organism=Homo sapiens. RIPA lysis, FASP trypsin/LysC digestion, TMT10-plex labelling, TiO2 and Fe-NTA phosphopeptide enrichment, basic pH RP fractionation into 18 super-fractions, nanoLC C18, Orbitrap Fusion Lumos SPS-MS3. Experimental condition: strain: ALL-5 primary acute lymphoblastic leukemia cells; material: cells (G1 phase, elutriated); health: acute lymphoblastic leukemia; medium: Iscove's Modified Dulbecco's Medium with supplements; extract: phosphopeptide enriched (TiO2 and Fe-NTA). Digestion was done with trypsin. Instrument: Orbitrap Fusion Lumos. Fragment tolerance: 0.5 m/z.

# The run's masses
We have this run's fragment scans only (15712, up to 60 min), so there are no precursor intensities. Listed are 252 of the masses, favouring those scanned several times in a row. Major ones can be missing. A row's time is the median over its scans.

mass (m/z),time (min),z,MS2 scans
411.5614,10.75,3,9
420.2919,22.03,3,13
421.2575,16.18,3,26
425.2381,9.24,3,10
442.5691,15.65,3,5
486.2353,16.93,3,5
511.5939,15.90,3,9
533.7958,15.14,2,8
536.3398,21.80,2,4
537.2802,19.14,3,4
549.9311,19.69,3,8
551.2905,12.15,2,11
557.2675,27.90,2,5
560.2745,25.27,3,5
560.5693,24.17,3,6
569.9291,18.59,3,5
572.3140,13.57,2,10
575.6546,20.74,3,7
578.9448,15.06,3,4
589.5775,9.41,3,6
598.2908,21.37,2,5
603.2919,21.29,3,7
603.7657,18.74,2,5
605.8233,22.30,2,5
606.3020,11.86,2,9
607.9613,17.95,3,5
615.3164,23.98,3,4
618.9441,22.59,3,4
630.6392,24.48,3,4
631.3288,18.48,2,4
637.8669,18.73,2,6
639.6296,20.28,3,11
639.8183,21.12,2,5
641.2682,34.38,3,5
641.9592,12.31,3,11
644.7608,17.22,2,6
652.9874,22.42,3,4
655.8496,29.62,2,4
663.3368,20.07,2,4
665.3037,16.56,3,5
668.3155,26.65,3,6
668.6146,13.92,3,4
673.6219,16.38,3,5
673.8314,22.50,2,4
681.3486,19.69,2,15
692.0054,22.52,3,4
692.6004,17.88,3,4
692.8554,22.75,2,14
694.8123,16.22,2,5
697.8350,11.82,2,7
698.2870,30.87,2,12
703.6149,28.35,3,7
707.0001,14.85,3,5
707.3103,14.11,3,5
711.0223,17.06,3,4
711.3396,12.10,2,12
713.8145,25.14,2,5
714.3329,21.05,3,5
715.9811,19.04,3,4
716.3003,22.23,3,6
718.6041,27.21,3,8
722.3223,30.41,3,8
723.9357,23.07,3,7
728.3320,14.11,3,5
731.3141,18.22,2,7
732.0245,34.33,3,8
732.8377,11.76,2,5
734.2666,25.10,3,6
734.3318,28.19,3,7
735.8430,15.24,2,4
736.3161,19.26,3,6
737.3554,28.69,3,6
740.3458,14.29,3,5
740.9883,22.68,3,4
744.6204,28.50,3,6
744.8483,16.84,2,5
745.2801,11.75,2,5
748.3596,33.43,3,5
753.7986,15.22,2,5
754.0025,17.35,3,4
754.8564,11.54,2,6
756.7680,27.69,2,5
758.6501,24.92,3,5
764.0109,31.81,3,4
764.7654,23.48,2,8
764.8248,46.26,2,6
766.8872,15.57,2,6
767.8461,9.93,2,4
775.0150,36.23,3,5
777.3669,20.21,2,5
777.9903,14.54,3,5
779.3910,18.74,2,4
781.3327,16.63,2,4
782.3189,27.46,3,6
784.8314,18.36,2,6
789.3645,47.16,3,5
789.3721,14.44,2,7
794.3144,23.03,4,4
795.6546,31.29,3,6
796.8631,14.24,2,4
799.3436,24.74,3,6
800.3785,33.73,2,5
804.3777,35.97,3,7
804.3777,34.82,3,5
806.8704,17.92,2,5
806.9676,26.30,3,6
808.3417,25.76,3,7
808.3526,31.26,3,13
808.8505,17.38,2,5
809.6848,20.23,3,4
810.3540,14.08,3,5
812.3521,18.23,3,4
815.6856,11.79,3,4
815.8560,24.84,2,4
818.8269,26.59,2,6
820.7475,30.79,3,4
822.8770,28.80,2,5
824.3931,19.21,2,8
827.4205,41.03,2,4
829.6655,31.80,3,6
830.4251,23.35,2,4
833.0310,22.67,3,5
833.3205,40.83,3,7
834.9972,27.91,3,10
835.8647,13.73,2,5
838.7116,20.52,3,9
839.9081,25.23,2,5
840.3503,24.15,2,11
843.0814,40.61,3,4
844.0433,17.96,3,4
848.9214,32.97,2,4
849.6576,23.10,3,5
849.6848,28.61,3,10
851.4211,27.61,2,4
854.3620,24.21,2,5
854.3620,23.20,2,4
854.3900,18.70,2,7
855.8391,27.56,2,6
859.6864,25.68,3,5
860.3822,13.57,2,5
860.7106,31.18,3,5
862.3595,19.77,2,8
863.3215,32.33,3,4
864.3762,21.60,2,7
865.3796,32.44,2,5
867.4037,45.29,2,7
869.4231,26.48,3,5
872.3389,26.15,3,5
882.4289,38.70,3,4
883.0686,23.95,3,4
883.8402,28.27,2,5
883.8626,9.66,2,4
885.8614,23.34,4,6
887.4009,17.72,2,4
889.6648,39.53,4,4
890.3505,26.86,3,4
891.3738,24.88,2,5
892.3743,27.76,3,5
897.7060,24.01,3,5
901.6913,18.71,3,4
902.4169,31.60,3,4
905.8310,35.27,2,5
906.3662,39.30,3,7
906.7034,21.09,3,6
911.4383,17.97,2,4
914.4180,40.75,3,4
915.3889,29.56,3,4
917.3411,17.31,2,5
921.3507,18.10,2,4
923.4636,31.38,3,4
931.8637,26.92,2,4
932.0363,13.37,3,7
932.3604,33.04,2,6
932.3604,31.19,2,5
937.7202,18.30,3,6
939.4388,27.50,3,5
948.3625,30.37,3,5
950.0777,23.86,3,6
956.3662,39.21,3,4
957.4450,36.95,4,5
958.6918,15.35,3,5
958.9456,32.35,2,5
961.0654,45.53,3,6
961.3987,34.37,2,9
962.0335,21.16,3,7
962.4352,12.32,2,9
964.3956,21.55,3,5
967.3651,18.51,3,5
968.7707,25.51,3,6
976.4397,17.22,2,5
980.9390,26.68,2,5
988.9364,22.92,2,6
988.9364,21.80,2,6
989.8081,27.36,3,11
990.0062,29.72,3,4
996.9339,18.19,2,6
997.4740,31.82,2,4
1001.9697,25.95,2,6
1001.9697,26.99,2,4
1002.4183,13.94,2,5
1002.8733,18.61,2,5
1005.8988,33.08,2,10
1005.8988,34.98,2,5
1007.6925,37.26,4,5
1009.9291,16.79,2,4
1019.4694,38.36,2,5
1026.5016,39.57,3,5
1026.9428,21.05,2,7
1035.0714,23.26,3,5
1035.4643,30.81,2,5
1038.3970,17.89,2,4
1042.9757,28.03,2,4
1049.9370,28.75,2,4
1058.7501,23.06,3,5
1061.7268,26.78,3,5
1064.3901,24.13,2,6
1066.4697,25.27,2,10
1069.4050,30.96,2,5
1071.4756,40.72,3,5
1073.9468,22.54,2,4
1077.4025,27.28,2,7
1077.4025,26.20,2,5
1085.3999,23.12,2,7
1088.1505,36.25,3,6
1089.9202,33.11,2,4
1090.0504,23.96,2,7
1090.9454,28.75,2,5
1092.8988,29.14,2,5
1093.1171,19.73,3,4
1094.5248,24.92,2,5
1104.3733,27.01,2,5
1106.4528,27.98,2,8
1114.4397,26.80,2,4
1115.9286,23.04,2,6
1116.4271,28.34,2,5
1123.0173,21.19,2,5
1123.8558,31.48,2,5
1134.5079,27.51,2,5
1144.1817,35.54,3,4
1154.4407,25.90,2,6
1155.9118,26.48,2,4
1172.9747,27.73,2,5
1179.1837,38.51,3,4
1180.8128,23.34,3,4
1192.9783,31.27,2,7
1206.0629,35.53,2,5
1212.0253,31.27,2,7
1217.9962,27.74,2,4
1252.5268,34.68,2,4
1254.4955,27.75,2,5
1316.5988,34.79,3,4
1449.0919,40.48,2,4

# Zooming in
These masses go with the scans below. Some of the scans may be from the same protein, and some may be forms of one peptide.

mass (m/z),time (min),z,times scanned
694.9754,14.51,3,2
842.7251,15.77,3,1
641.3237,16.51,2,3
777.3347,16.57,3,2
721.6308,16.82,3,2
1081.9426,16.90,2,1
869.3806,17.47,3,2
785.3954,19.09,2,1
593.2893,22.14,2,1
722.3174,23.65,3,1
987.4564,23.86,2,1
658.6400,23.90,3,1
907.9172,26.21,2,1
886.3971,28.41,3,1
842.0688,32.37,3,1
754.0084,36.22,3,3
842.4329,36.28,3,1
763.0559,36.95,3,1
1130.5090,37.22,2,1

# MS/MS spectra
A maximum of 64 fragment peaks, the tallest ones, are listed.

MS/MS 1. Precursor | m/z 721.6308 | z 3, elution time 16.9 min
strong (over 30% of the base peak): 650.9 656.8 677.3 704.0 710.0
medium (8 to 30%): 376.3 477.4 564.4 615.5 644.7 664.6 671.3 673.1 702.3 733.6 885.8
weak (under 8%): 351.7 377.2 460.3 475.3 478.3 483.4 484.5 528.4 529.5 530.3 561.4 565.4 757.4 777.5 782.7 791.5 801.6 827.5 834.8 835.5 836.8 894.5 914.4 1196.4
ID: [TMT6plex]-ETTGS[Phospho]ESDGGDSS[Phospho]STK[TMT6plex]
Posterior probability: 0.30
Close rivals: [TMT6plex]-ETTGS[Phospho]ESDGGDS[Phospho]SSTK[TMT6plex] - 0.20; [TMT6plex]-ETTGSES[Phospho]DGGDSS[Phospho]STK[TMT6plex] - 0.15; [TMT6plex]-ETTGSES[Phospho]DGGDS[Phospho]SSTK[TMT6plex] - 0.10
The site of the modification is ambiguous.
Marked peaks for the first candidate: 376.3 is y1; 477.4 is y2; 564.4 is y3; 561.4 is b3; 615.5 is b10++; 673.1 is b11++; 835.5 is y6-H3PO4; 664.6 is b11-H2O++; 791.5 is b13-H2O++; 834.8 is b14-H2O++; 757.4 is a5; 885.8 is b15-H2O++ or b15-NH3++; 377.2 is y1 isotope; 478.3 is y2 isotope; 565.4 is y3 isotope

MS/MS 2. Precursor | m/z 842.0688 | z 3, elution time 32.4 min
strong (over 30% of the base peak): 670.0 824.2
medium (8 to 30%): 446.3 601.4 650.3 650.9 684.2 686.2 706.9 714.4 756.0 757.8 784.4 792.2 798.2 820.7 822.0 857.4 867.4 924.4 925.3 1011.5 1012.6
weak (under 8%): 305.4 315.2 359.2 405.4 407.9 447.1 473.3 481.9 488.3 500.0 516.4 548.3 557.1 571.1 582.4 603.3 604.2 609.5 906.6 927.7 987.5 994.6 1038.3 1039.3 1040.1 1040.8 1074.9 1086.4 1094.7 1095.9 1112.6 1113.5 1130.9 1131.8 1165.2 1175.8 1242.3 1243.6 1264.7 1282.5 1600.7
ID: [TMT6plex]-SSS[Phospho]QIPEGFGLTSGGSNYSLAR
Posterior probability: 0.35
Close rivals: [TMT6plex]-S[Phospho]SSQIPEGFGLTSGGSNYSLAR - 0.30; [TMT6plex]-SS[Phospho]SQIPEGFGLTSGGSNYSLAR - 0.30
The site of the modification is ambiguous.
Marked peaks for the first candidate: 359.2 is y3; 446.3 is y4; 609.5 is y5; 305.4 is y5++; 867.4 is y8; 924.4 is y9; 1011.5 is y10; 1112.6 is y11; 557.1 is y11++; 857.4 is y17++; 571.1 is b3; 1038.3 is b7; 650.3 is b10++; 757.8 is b12++; 1600.7 is b13; 1040.1 is b18++; 1175.8 is b21++; 994.6 is y10-NH3; 473.3 is b3-H3PO4; 714.4 is b5-H3PO4; 784.4 is a5; 601.4 is b4-H3PO4 or b10-H3PO4++; 925.3 is y9 isotope; 1012.6 is y10 isotope; 1113.5 is y11 isotope

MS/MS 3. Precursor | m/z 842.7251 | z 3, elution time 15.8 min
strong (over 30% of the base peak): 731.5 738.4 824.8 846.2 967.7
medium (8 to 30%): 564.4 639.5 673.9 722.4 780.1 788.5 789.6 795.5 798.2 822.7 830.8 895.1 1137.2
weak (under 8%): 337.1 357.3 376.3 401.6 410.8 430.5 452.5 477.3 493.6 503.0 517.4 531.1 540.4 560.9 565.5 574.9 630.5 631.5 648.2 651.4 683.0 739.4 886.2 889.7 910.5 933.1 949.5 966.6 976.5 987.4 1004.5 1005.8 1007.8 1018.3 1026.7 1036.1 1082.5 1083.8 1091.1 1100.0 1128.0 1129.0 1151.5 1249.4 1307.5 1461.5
ID: [TMT6plex]-SSLRETTGSES[Phospho]DGGDSSSTK[TMT6plex]
Posterior probability: 0.75
Close rivals: [TMT6plex]-SSLRETTGS[Phospho]ESDGGDSSSTK[TMT6plex] - 0.20
The site of the modification is ambiguous.
Marked peaks for the first candidate: 477.3 is y2; 564.4 is y3; 651.4 is y4; 738.4 is y5; 910.5 is y7; 967.7 is y8; 1082.5 is y9; 517.4 is b3; 452.5 is b6++; 503.0 is b7++; 574.9 is b9++; 639.5 is b10++; 780.1 is b12++; 895.1 is b15++; 949.5 is y8-H2O; 1151.5 is y10-H3PO4; 630.5 is b10-H2O++; 673.9 is b11-H3PO4++; 731.5 is b12-H3PO4++; 788.5 is b14-H3PO4++; 846.2 is b15-H3PO4++; 889.7 is b16-H3PO4++; 565.5 is y3 isotope; 739.4 is y5 isotope

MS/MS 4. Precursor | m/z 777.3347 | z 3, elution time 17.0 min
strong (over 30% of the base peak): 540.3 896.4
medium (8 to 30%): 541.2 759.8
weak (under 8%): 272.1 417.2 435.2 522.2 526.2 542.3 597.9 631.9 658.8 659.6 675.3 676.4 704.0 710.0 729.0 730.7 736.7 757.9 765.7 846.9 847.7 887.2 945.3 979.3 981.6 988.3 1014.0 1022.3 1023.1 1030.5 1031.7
ID: [TMT6plex]-SM[Oxidation]GS[Phospho]QEDDSGNK[TMT6plex]PSSYS
Posterior probability: 0.45
Close rivals: [TMT6plex]-S[Phospho]M[Oxidation]GSQEDDSGNK[TMT6plex]PSSYS - 0.30; [TMT6plex]-SM[Oxidation]GSQEDDS[Phospho]GNK[TMT6plex]PSSYS - 0.10
The site of the modification is ambiguous.
Marked peaks for the first candidate: 540.3 is y5; 757.9 is y12++; 945.3 is b6; 631.9 is b9++; 896.4 is b12++; 988.3 is b14++; 522.2 is y5-H2O; 846.9 is b12-H3PO4++; 541.2 is y5 isotope

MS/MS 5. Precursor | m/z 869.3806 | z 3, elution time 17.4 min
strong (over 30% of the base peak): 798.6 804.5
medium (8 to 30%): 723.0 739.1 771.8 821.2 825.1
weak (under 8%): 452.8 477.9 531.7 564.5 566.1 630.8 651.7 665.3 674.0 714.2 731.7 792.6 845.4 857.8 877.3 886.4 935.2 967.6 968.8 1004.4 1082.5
ID: [TMT6plex]-SSLRETTGS[Phospho]ES[Phospho]DGGDSSSTK[TMT6plex]
Posterior probability: 0.25
Close rivals: [TMT6plex]-SS[Phospho]LRETTGSES[Phospho]DGGDSSSTK[TMT6plex] - 0.10; [TMT6plex]-S[Phospho]SLRETTGSES[Phospho]DGGDSSSTK[TMT6plex] - 0.05; [TMT6plex]-SS[Phospho]LRETTGS[Phospho]ESDGGDSSSTK[TMT6plex] - 0.05
The site of the modification is ambiguous.
Marked peaks for the first candidate: 935.2 is b15++; 566.1 is b9-H3PO4++; 714.2 is b11-H3PO4++; 771.8 is b12-H3PO4++

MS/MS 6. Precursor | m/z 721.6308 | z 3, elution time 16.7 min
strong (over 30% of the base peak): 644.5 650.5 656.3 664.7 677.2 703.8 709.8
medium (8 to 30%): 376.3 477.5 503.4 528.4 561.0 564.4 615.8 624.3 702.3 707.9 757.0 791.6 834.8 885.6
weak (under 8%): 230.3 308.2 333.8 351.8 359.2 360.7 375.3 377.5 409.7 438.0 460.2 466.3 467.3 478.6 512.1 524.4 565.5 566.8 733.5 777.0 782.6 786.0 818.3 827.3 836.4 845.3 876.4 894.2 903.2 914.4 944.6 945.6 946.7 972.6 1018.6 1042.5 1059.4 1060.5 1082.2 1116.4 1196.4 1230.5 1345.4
ID: [TMT6plex]-ETTGS[Phospho]ESDGGDS[Phospho]SSTK[TMT6plex]
Posterior probability: 0.40
Close rivals: [TMT6plex]-ETT[Phospho]GSESDGGDS[Phospho]SSTK[TMT6plex] - 0.15; [TMT6plex]-ETTGS[Phospho]ESDGGDSS[Phospho]STK[TMT6plex] - 0.15; [TMT6plex]-ETTGSES[Phospho]DGGDS[Phospho]SSTK[TMT6plex] - 0.15
The site of the modification is ambiguous.
Marked peaks for the first candidate: 376.3 is y1; 477.5 is y2; 564.4 is y3; 818.3 is y5; 409.7 is y5++; 524.4 is y8++; 359.2 is b1; 460.2 is b2; 914.4 is b6; 1116.4 is b8; 1230.5 is b10; 615.8 is b10++; 1345.4 is b11; 757.0 is b12++; 1018.6 is b8-H3PO4; 566.8 is b10-H3PO4++; 624.3 is b11-H3PO4++; 664.7 is b11-H2O++; 707.9 is b12-H3PO4++; 791.6 is b13-H2O++; 834.8 is b14-H2O++; 845.3 is b15-H3PO4++; 885.6 is b15-H2O++; 377.5 is y1 isotope; 478.6 is y2 isotope; 565.5 is y3 isotope

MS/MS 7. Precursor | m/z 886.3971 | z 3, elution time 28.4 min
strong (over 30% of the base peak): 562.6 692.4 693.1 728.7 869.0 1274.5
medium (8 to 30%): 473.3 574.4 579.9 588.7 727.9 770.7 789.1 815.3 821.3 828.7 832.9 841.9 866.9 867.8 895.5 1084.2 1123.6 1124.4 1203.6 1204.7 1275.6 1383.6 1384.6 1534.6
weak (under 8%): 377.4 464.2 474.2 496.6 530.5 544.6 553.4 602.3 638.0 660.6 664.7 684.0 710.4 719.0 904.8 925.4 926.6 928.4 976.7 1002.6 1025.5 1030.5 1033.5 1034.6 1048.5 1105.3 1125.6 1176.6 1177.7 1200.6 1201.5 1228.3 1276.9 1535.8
ID: [TMT6plex]-QLSS[Phospho]TS[Phospho]PLAPYPTSQM[Oxidation]VSSDR
Posterior probability: 0.50
Close rivals: [TMT6plex]-QLS[Phospho]STS[Phospho]PLAPYPTSQM[Oxidation]VSSDR - 0.25; [TMT6plex]-QLSST[Phospho]S[Phospho]PLAPYPTSQM[Oxidation]VSSDR - 0.10
The site of the modification is ambiguous.
Marked peaks for the first candidate: 464.2 is y4; 710.4 is y6; 1123.6 is y10; 562.6 is y10++; 1383.6 is y12; 692.4 is y12++; 727.9 is y13++; 832.9 is y15++; 1203.6 is b8; 1274.5 is b9; 1534.6 is b11; 866.9 is b13++; 821.3 is y7-NH3; 895.5 is b6-H3PO4; 1176.6 is b9-H3PO4; 1124.4 is y10 isotope; 1177.7 is b9-H3PO4 isotope; 1204.7 is b8 isotope; 1275.6 is b9 isotope; 1384.6 is y12 isotope; 1535.8 is b11 isotope

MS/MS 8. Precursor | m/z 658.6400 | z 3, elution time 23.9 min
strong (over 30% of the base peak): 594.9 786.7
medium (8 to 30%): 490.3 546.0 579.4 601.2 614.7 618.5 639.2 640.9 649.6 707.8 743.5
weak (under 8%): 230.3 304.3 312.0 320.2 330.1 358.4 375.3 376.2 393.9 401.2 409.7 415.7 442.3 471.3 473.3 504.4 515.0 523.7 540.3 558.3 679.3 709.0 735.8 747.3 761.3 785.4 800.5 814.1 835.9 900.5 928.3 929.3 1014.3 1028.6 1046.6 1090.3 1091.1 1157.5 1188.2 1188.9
ID: [TMT6plex]-QLSVEPYS[Phospho]QEEAER
Posterior probability: 0.99
Marked peaks: 304.3 is y2; 375.3 is y3; 504.4 is y4; 928.3 is y7; 594.9 is y9++; 471.3 is b2; 786.7 is b5; 835.9 is b12++; 540.3 is b3-H2O; 1028.6 is b7-H2O; 515.0 is b7-H2O++; 546.0 is y9-H3PO4++ or y8++; 743.5 is y6-H2O or y12-H2O++

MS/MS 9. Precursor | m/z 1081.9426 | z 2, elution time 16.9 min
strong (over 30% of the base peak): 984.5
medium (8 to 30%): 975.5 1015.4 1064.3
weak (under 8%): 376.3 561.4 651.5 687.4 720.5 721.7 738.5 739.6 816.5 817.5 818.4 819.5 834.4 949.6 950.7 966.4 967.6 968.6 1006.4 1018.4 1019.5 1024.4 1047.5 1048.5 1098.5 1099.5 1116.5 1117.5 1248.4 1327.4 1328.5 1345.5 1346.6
ID: [TMT6plex]-ETTGSES[Phospho]DGGDS[Phospho]SSTK[TMT6plex]
Posterior probability: 0.50
Close rivals: [TMT6plex]-ETTGS[Phospho]ESDGGDS[Phospho]SSTK[TMT6plex] - 0.10; [TMT6plex]-ETTGSES[Phospho]DGGDSS[Phospho]STK[TMT6plex] - 0.10; [TMT6plex]-ETTGSES[Phospho]DGGDSSS[Phospho]TK[TMT6plex] - 0.10
The site of the modification is ambiguous.
Marked peaks for the first candidate: 376.3 is y1; 651.5 is y4; 818.4 is y5; 1047.5 is y8; 1116.5 is b8; 720.5 is y5-H3PO4; 949.6 is y8-H3PO4; 1064.3 is y9-H3PO4; 984.5 is b7-NH3; 1018.4 is b8-H3PO4; 1098.5 is b8-H2O; 1048.5 is y8 isotope; 1099.5 is b8-H2O isotope; 1117.5 is b8 isotope

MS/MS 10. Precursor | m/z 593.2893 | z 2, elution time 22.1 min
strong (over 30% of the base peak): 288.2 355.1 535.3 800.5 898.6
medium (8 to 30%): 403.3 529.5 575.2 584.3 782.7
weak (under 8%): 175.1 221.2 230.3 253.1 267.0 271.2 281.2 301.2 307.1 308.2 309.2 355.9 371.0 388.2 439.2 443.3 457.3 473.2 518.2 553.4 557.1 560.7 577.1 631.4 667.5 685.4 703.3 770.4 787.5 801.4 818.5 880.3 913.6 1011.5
ID: [TMT6plex]-ASS[Phospho]LDDLR
Posterior probability: 0.95
Marked peaks: 175.1 is y1; 288.2 is y2; 403.3 is y3; 518.2 is y4; 631.4 is y5; 301.2 is b1; 898.6 is b6; 1011.5 is b7; 271.2 is y2-NH3; 307.1 is y5-H2O++; 787.5 is y7-H3PO4; 457.3 is b3-H3PO4; 685.4 is b5-H3PO4; 800.5 is b6-H3PO4; 913.6 is b7-H3PO4; 584.3 is precursor-H2O++; 801.4 is b6-H3PO4 isotope

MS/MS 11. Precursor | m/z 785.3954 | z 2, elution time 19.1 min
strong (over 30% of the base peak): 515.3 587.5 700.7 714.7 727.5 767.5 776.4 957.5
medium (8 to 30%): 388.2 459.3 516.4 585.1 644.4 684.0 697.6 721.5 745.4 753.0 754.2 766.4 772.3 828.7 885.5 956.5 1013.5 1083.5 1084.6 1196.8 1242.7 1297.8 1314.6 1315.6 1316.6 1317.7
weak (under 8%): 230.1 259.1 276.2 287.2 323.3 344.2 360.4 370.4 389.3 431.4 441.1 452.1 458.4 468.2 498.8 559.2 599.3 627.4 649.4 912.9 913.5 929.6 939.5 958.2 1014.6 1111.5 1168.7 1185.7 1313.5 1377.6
ID: [TMT6plex]-GTAGAIQEGS[Phospho]ITR
Posterior probability: 0.99
Marked peaks: 276.2 is y2; 1111.5 is y10; 287.2 is b1; 388.2 is b2; 459.3 is b3; 587.5 is b5; 700.7 is b6; 828.7 is b7; 957.5 is b8; 458.4 is y4-H3PO4; 515.3 is y5-H3PO4; 644.4 is y6-H3PO4; 772.3 is y7-H3PO4; 885.5 is y8-H3PO4; 956.5 is y9-H3PO4; 1013.5 is y10-H3PO4; 1084.6 is y11-H3PO4; 1185.7 is y12-H3PO4; 370.4 is b2-H2O; 939.5 is b8-H2O; 1083.5 is b10-H3PO4; 1196.8 is b11-H3PO4; 1297.8 is b12-H3PO4; 360.4 is a2; 431.4 is a3; 929.6 is a8; 776.4 is precursor-H2O++

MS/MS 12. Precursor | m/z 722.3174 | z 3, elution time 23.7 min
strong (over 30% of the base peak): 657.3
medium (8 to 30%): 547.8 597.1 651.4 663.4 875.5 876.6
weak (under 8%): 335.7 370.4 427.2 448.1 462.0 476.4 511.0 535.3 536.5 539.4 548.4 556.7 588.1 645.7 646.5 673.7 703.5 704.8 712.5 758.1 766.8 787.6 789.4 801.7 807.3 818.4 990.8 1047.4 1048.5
ID: [TMT6plex]-NRLGS[Phospho]GGS[Phospho]GDGPSVSWSR
Posterior probability: 0.99
Marked peaks: 535.3 is y4; 818.4 is y7; 875.5 is y8; 1047.4 is y10; 476.4 is b7++; 645.7 is b10++; 370.4 is b5-H3PO4++; 511.0 is b8-H3PO4++; 539.4 is b9-H3PO4++; 597.1 is b10-H3PO4++; 673.7 is b12-H3PO4++; 1048.5 is y10 isotope

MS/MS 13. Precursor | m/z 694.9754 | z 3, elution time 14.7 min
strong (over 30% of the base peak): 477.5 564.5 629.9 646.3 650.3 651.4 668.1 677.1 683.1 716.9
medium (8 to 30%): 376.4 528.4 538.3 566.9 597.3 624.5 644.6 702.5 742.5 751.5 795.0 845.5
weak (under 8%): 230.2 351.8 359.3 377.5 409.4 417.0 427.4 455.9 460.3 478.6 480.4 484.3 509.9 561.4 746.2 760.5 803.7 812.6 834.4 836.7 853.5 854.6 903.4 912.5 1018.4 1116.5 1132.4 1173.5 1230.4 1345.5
ID: [TMT6plex]-ETTGSES[Phospho]DGGDSSSTK[TMT6plex]
Posterior probability: 0.60
Close rivals: [TMT6plex]-ETTGS[Phospho]ESDGGDSSSTK[TMT6plex] - 0.35
The site of the modification is ambiguous.
Marked peaks for the first candidate: 376.4 is y1; 477.5 is y2; 564.5 is y3; 853.5 is y6; 427.4 is y6++; 455.9 is y7++; 484.3 is y8++; 812.6 is y14++; 359.3 is b1; 561.4 is b3; 834.4 is b6; 1116.5 is b8; 1173.5 is b9; 1230.4 is b10; 1345.5 is b11; 716.9 is b12++; 760.5 is b13++; 1018.4 is b8-H3PO4; 509.9 is b8-H3PO4++; 538.3 is b9-H3PO4++; 566.9 is b10-H3PO4++; 624.5 is b11-H3PO4++; 668.1 is b12-H3PO4++; 751.5 is b13-H2O++; 795.0 is b14-H2O++; 845.5 is b15-H2O++; 377.5 is y1 isotope; 478.6 is y2 isotope

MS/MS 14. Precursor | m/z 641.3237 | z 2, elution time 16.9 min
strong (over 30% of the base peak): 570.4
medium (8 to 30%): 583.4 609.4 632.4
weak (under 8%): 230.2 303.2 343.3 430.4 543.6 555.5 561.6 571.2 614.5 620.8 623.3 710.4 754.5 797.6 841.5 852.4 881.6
ID: [TMT6plex]-LSPSPTS[Phospho]QR
Posterior probability: 0.65
Close rivals: [TMT6plex]-LSPSPT[Phospho]SQR - 0.15; [TMT6plex]-LSPS[Phospho]PTSQR - 0.15
The site of the modification is ambiguous.
Marked peaks for the first candidate: 303.2 is y2; 343.3 is b1; 430.4 is b2; 614.5 is b4; 570.4 is y5-H3PO4; 754.5 is y7-H3PO4; 841.5 is y8-H3PO4; 881.6 is b7-H3PO4; 632.4 is precursor-H2O++; 571.2 is y5-H3PO4 isotope

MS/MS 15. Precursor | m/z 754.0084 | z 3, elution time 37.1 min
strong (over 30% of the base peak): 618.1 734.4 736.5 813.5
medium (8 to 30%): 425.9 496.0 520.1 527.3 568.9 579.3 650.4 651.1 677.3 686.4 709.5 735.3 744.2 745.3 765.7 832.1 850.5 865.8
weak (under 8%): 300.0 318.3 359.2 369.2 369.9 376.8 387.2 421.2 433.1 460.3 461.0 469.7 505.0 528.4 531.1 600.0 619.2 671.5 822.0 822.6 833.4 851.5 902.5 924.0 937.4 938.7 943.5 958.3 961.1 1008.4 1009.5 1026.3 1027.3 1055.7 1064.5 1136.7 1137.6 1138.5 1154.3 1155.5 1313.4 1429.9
ID: [TMT6plex]-EPAPLLSAQYETLSDS[Phospho]DD
Posterior probability: 0.95
Marked peaks: 531.1 is y4; 618.1 is y5; 832.1 is y7; 359.2 is b1; 527.3 is b3; 850.5 is b6; 425.9 is b6++; 937.4 is b7; 1136.7 is b9; 568.9 is b9++; 650.4 is b10++; 765.7 is b12++; 822.0 is b13++; 865.8 is b14++; 318.3 is y3-H3PO4; 433.1 is y4-H3PO4; 520.1 is y5-H3PO4; 734.4 is y7-H3PO4; 1026.3 is y9-H3PO4; 1154.3 is y10-H3PO4; 709.5 is a5; 528.4 is b3 isotope; 619.2 is y5 isotope; 735.3 is y7-H3PO4 isotope; 851.5 is b6 isotope; 1027.3 is y9-H3PO4 isotope; 1137.6 is b9 isotope; 1155.5 is y10-H3PO4 isotope

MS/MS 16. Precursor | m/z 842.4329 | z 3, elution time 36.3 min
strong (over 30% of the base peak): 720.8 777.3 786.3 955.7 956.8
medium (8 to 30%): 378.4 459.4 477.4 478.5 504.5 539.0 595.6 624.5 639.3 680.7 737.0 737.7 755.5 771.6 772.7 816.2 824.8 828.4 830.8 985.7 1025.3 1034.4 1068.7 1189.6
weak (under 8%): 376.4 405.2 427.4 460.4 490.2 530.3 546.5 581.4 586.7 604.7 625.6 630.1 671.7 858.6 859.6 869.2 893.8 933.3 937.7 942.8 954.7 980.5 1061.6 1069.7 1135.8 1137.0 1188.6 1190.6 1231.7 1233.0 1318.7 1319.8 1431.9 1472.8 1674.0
ID: [TMT6plex]-NDARS[Phospho]PGSISYLPSFFTK[TMT6plex]
Posterior probability: 0.98
Marked peaks: 376.4 is y1; 477.4 is y2; 624.5 is y3; 771.6 is y4; 858.6 is y5; 955.7 is y6; 478.5 is y6++; 1068.7 is y7; 1231.7 is y8; 1318.7 is y9; 1431.9 is y10; 1034.4 is y16++; 459.4 is b2; 530.3 is b3; 504.5 is b7++; 604.7 is b9++; 786.3 is b12++; 937.7 is y6-H2O; 755.5 is b5-H3PO4; 378.4 is b5-H3PO4++; 539.0 is b8-H2O++; 1189.6 is b9-H2O; 595.6 is b9-H2O++; 680.7 is b11-H3PO4++; 1472.8 is b12-H3PO4; 737.0 is b12-H3PO4++; 869.2 is b14-H2O++; 777.3 is b12-H2O++ or b12-NH3++; 1025.3 is b16++ or y16-H2O++; 625.6 is y3 isotope; 859.6 is y5 isotope; 956.8 is y6 isotope; 1069.7 is y7 isotope; 1319.8 is y9 isotope

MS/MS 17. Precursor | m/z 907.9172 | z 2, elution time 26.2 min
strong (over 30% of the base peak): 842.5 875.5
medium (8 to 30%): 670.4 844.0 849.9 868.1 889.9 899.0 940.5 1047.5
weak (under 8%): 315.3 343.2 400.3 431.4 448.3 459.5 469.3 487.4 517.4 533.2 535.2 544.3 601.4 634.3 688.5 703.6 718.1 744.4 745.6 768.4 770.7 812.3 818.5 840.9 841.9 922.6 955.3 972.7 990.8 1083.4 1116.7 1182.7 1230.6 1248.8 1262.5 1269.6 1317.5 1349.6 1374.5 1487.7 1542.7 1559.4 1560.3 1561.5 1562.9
Compared with scan 12, this peptide measures about 350.11 Da lighter. Recurring here: that scan's y4, y7, y8 and y10.
ID: [TMT6plex]-LGSGGS[Phospho]GDGPSVSWSR
Posterior probability: 0.99
Marked peaks: 448.3 is y3; 535.2 is y4; 818.5 is y7; 875.5 is y8; 1047.5 is y10; 343.2 is b1; 400.3 is b2; 487.4 is b3; 544.3 is b4; 601.4 is b5; 768.4 is b6; 940.5 is b8; 1230.6 is y13-H3PO4; 1317.5 is y14-H3PO4; 469.3 is b3-H2O; 670.4 is b6-H3PO4; 842.5 is b8-H3PO4; 1182.7 is b12-H3PO4; 1262.5 is b12-H2O; 1269.6 is b13-H3PO4; 1349.6 is b13-H2O; 1542.7 is b15-H3PO4; 899.0 is precursor-H2O++

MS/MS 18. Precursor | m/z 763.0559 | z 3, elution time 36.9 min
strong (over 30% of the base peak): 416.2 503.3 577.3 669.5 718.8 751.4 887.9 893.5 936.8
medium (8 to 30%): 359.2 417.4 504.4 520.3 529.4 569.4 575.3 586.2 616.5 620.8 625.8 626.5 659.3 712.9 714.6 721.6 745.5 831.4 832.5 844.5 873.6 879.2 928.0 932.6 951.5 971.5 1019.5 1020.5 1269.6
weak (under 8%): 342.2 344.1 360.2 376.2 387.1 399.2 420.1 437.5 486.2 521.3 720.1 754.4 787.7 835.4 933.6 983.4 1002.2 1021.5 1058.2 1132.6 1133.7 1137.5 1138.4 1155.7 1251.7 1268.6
ID: [TMT6plex]-LFSLS[Phospho]NPSLSTTNLSGPSR
Posterior probability: 0.80
Close rivals: [TMT6plex]-LFS[Phospho]LSNPSLSTTNLSGPSR - 0.15
The site of the modification is ambiguous.
Marked peaks for the first candidate: 359.2 is y3; 416.2 is y4; 503.3 is y5; 831.4 is y8; 1019.5 is y10; 1132.6 is y11; 659.3 is y13++; 577.3 is b3; 971.5 is b6; 1268.6 is b9; 936.8 is b15++; 342.2 is y3-NH3; 399.2 is y4-NH3; 873.6 is b6-H3PO4; 1137.5 is b8-H2O; 586.2 is b9-H3PO4++; 625.8 is b9-H2O++; 669.5 is b10-H2O++; 787.7 is b13-H3PO4++; 887.9 is b15-H3PO4++; 360.2 is y3 isotope; 417.4 is y4 isotope; 504.4 is y5 isotope; 1020.5 is y10 isotope; 1133.7 is y11 isotope

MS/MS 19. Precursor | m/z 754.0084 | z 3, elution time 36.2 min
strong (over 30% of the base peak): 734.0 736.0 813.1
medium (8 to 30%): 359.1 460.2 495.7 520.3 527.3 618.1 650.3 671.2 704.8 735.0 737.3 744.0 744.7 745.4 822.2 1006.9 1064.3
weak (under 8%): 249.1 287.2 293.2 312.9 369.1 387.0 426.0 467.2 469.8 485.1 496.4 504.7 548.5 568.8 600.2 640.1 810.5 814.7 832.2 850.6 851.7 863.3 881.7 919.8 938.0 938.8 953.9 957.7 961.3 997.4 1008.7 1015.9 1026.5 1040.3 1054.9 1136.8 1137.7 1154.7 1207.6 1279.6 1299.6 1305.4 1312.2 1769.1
The same precursor as scan 15. The peaks in common include that scan's b3, b6, b9, b9++, b10++, b13++, y5 and y7.
ID: [TMT6plex]-EPAPLLSAQYETLSDS[Phospho]DD
Posterior probability: 0.60
Close rivals: [TMT6plex]-EPAPLLSAQYETLS[Phospho]DSDD - 0.35
The site of the modification is ambiguous.
Marked peaks for the first candidate: 249.1 is y2; 618.1 is y5; 832.2 is y7; 961.3 is y8; 359.1 is b1; 527.3 is b3; 737.3 is b5; 850.6 is b6; 1008.7 is b8; 1136.8 is b9; 568.8 is b9++; 1299.6 is b10; 650.3 is b10++; 822.2 is b13++; 1006.9 is b16++; 1064.3 is b17++; 520.3 is y5-H3PO4; 600.2 is y5-H2O; 734.0 is y7-H3PO4; 863.3 is y8-H3PO4; 1026.5 is y9-H3PO4; 813.1 is b13-H2O++; 957.7 is b16-H3PO4++; 997.4 is b16-H2O++; 851.7 is b6 isotope; 1137.7 is b9 isotope

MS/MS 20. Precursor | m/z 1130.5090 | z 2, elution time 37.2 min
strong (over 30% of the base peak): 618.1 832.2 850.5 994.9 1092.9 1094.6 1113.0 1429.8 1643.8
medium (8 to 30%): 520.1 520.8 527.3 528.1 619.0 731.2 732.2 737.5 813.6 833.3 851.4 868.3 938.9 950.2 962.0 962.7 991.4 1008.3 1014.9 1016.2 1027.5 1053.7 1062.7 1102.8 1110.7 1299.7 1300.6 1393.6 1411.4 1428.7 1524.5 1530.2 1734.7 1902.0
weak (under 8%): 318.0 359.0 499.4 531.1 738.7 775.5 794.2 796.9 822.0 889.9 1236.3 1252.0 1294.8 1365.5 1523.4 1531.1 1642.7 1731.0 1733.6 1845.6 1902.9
The same neutral mass as scan 15, in a different charge state and at about the same time. Recurring here: scan 15's b1, b3, b6, y4, y5 and y7.
ID: [TMT6plex]-EPAPLLSAQYETLSDS[Phospho]DD
Posterior probability: 0.65
Close rivals: [TMT6plex]-EPAPLLSAQYETLS[Phospho]DSDD - 0.30
The site of the modification is ambiguous.
Marked peaks for the first candidate: 531.1 is y4; 618.1 is y5; 731.2 is y6; 832.2 is y7; 1733.6 is y15; 359.0 is b1; 527.3 is b3; 737.5 is b5; 850.5 is b6; 1299.7 is b10; 1428.7 is b11; 1642.7 is b13; 318.0 is y3-H3PO4; 520.1 is y5-H3PO4; 499.4 is a3; 619.0 is y5 isotope; 833.3 is y7 isotope; 851.4 is b6 isotope

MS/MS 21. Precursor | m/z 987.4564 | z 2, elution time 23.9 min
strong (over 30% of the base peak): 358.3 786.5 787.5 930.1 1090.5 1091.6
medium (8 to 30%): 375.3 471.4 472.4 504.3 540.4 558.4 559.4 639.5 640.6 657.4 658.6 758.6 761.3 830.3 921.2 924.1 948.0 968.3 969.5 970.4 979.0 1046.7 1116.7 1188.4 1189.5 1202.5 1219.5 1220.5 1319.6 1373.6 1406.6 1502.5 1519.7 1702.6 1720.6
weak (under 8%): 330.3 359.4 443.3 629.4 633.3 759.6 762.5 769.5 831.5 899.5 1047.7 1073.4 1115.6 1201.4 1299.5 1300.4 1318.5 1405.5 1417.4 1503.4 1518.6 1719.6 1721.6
Same neutral mass as scan 8, at another charge and at about the same time. Shared peaks include scan 8's b2, b5, y3 and y4.
ID: [TMT6plex]-QLSVEPYS[Phospho]QEEAER
Posterior probability: 0.99
Marked peaks: 375.3 is y3; 504.3 is y4; 633.3 is y5; 761.3 is y6; 1091.6 is y8; 1188.4 is y9; 358.3 is b1; 471.4 is b2; 558.4 is b3; 657.4 is b4; 786.5 is b5; 1046.7 is b7; 830.3 is y7-H3PO4; 1073.4 is y8-H2O; 1090.5 is y9-H3PO4; 1219.5 is y10-H3PO4; 1299.5 is y10-H2O; 1300.4 is y10-NH3; 1318.5 is y11-H3PO4; 1518.6 is y13-H3PO4; 540.4 is b3-H2O; 639.5 is b4-H2O; 769.5 is b5-NH3; 1115.6 is b8-H3PO4; 330.3 is a1; 443.3 is a2; 629.4 is a4; 758.6 is a5; 359.4 is b1 isotope; 559.4 is b3 isotope; 658.6 is b4 isotope; 831.5 is y7-H3PO4 isotope; 1047.7 is b7 isotope

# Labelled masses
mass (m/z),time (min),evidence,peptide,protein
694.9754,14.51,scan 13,[TMT6plex]-ETTGSES[Phospho]DGGDSSSTK[TMT6plex] (site uncertain),SH3KBP1
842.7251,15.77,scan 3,[TMT6plex]-SSLRETTGSES[Phospho]DGGDSSSTK[TMT6plex] (site uncertain),SH3KBP1
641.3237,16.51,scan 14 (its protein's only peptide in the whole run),[TMT6plex]-LSPSPTS[Phospho]QR (site uncertain),LMNA (rests on one peptide)
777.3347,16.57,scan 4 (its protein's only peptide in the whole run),[TMT6plex]-SM[Oxidation]GS[Phospho]QEDDSGNK[TMT6plex]PSSYS (site uncertain),COPS3 (rests on one peptide)
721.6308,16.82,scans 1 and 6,[TMT6plex]-ETTGS[Phospho]ESDGGDS[Phospho]SSTK[TMT6plex] (only a guess),"SH3KBP1, if the peptide is right"
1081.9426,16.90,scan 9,[TMT6plex]-ETTGSES[Phospho]DGGDS[Phospho]SSTK[TMT6plex] (uncertain),"SH3KBP1, if the peptide is right"
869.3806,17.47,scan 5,[TMT6plex]-SSLRETTGS[Phospho]ES[Phospho]DGGDSSSTK[TMT6plex] (only a guess),"SH3KBP1, if the peptide is right"
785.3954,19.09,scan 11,[TMT6plex]-GTAGAIQEGS[Phospho]ITR,NCOR1
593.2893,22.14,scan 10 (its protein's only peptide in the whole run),[TMT6plex]-ASS[Phospho]LDDLR,NSUN5 (rests on one peptide)
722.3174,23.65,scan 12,[TMT6plex]-NRLGS[Phospho]GGS[Phospho]GDGPSVSWSR,CCDC61
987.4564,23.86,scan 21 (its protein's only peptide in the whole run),[TMT6plex]-QLSVEPYS[Phospho]QEEAER,ZNF593 (rests on one peptide)
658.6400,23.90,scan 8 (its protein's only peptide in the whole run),[TMT6plex]-QLSVEPYS[Phospho]QEEAER,ZNF593 (rests on one peptide)
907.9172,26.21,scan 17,[TMT6plex]-LGSGGS[Phospho]GDGPSVSWSR,CCDC61
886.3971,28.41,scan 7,[TMT6plex]-QLSS[Phospho]TS[Phospho]PLAPYPTSQM[Oxidation]VSSDR (site uncertain),CRTC3
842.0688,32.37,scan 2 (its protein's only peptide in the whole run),[TMT6plex]-SSS[Phospho]QIPEGFGLTSGGSNYSLAR (site uncertain),WDR7 (rests on one peptide)
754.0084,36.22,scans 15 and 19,[TMT6plex]-EPAPLLSAQYETLSDS[Phospho]DD,NCOR1
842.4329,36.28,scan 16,[TMT6plex]-NDARS[Phospho]PGSISYLPSFFTK[TMT6plex],NCOR1
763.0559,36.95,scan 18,[TMT6plex]-LFSLS[Phospho]NPSLSTTNLSGPSR (site uncertain),CRTC3
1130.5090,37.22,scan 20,[TMT6plex]-EPAPLLSAQYETLSDS[Phospho]DD (site uncertain),NCOR1

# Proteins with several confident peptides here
- Scans 3 and 13: 2 peptides of SH3 domain-containing kinase-binding protein 1 (SH3KBP1, Q96B97). These scans cover residues 173-192 of its 665 residues. Scans 1, 5, 6 and 9 may belong here too.
- Scans 7 and 18: 2 peptides of CREB-regulated transcription coactivator 3 (CRTC3, Q6UUV7). These scans cover residues 366-384 and 408-428 of its 619 residues.
- Scans 11, 15, 16, 19 and 20: 3 peptides of Nuclear receptor corepressor 1 (NCOR1, O75376). These scans cover residues 1134-1146, 2180-2197 and 2423-2440 of its 2440 residues.
- Scans 12 and 17: 2 peptides of Centrosomal protein CCDC61 (CCDC61, Q9Y6R9). These scans cover residues 369-386 of its 512 residues.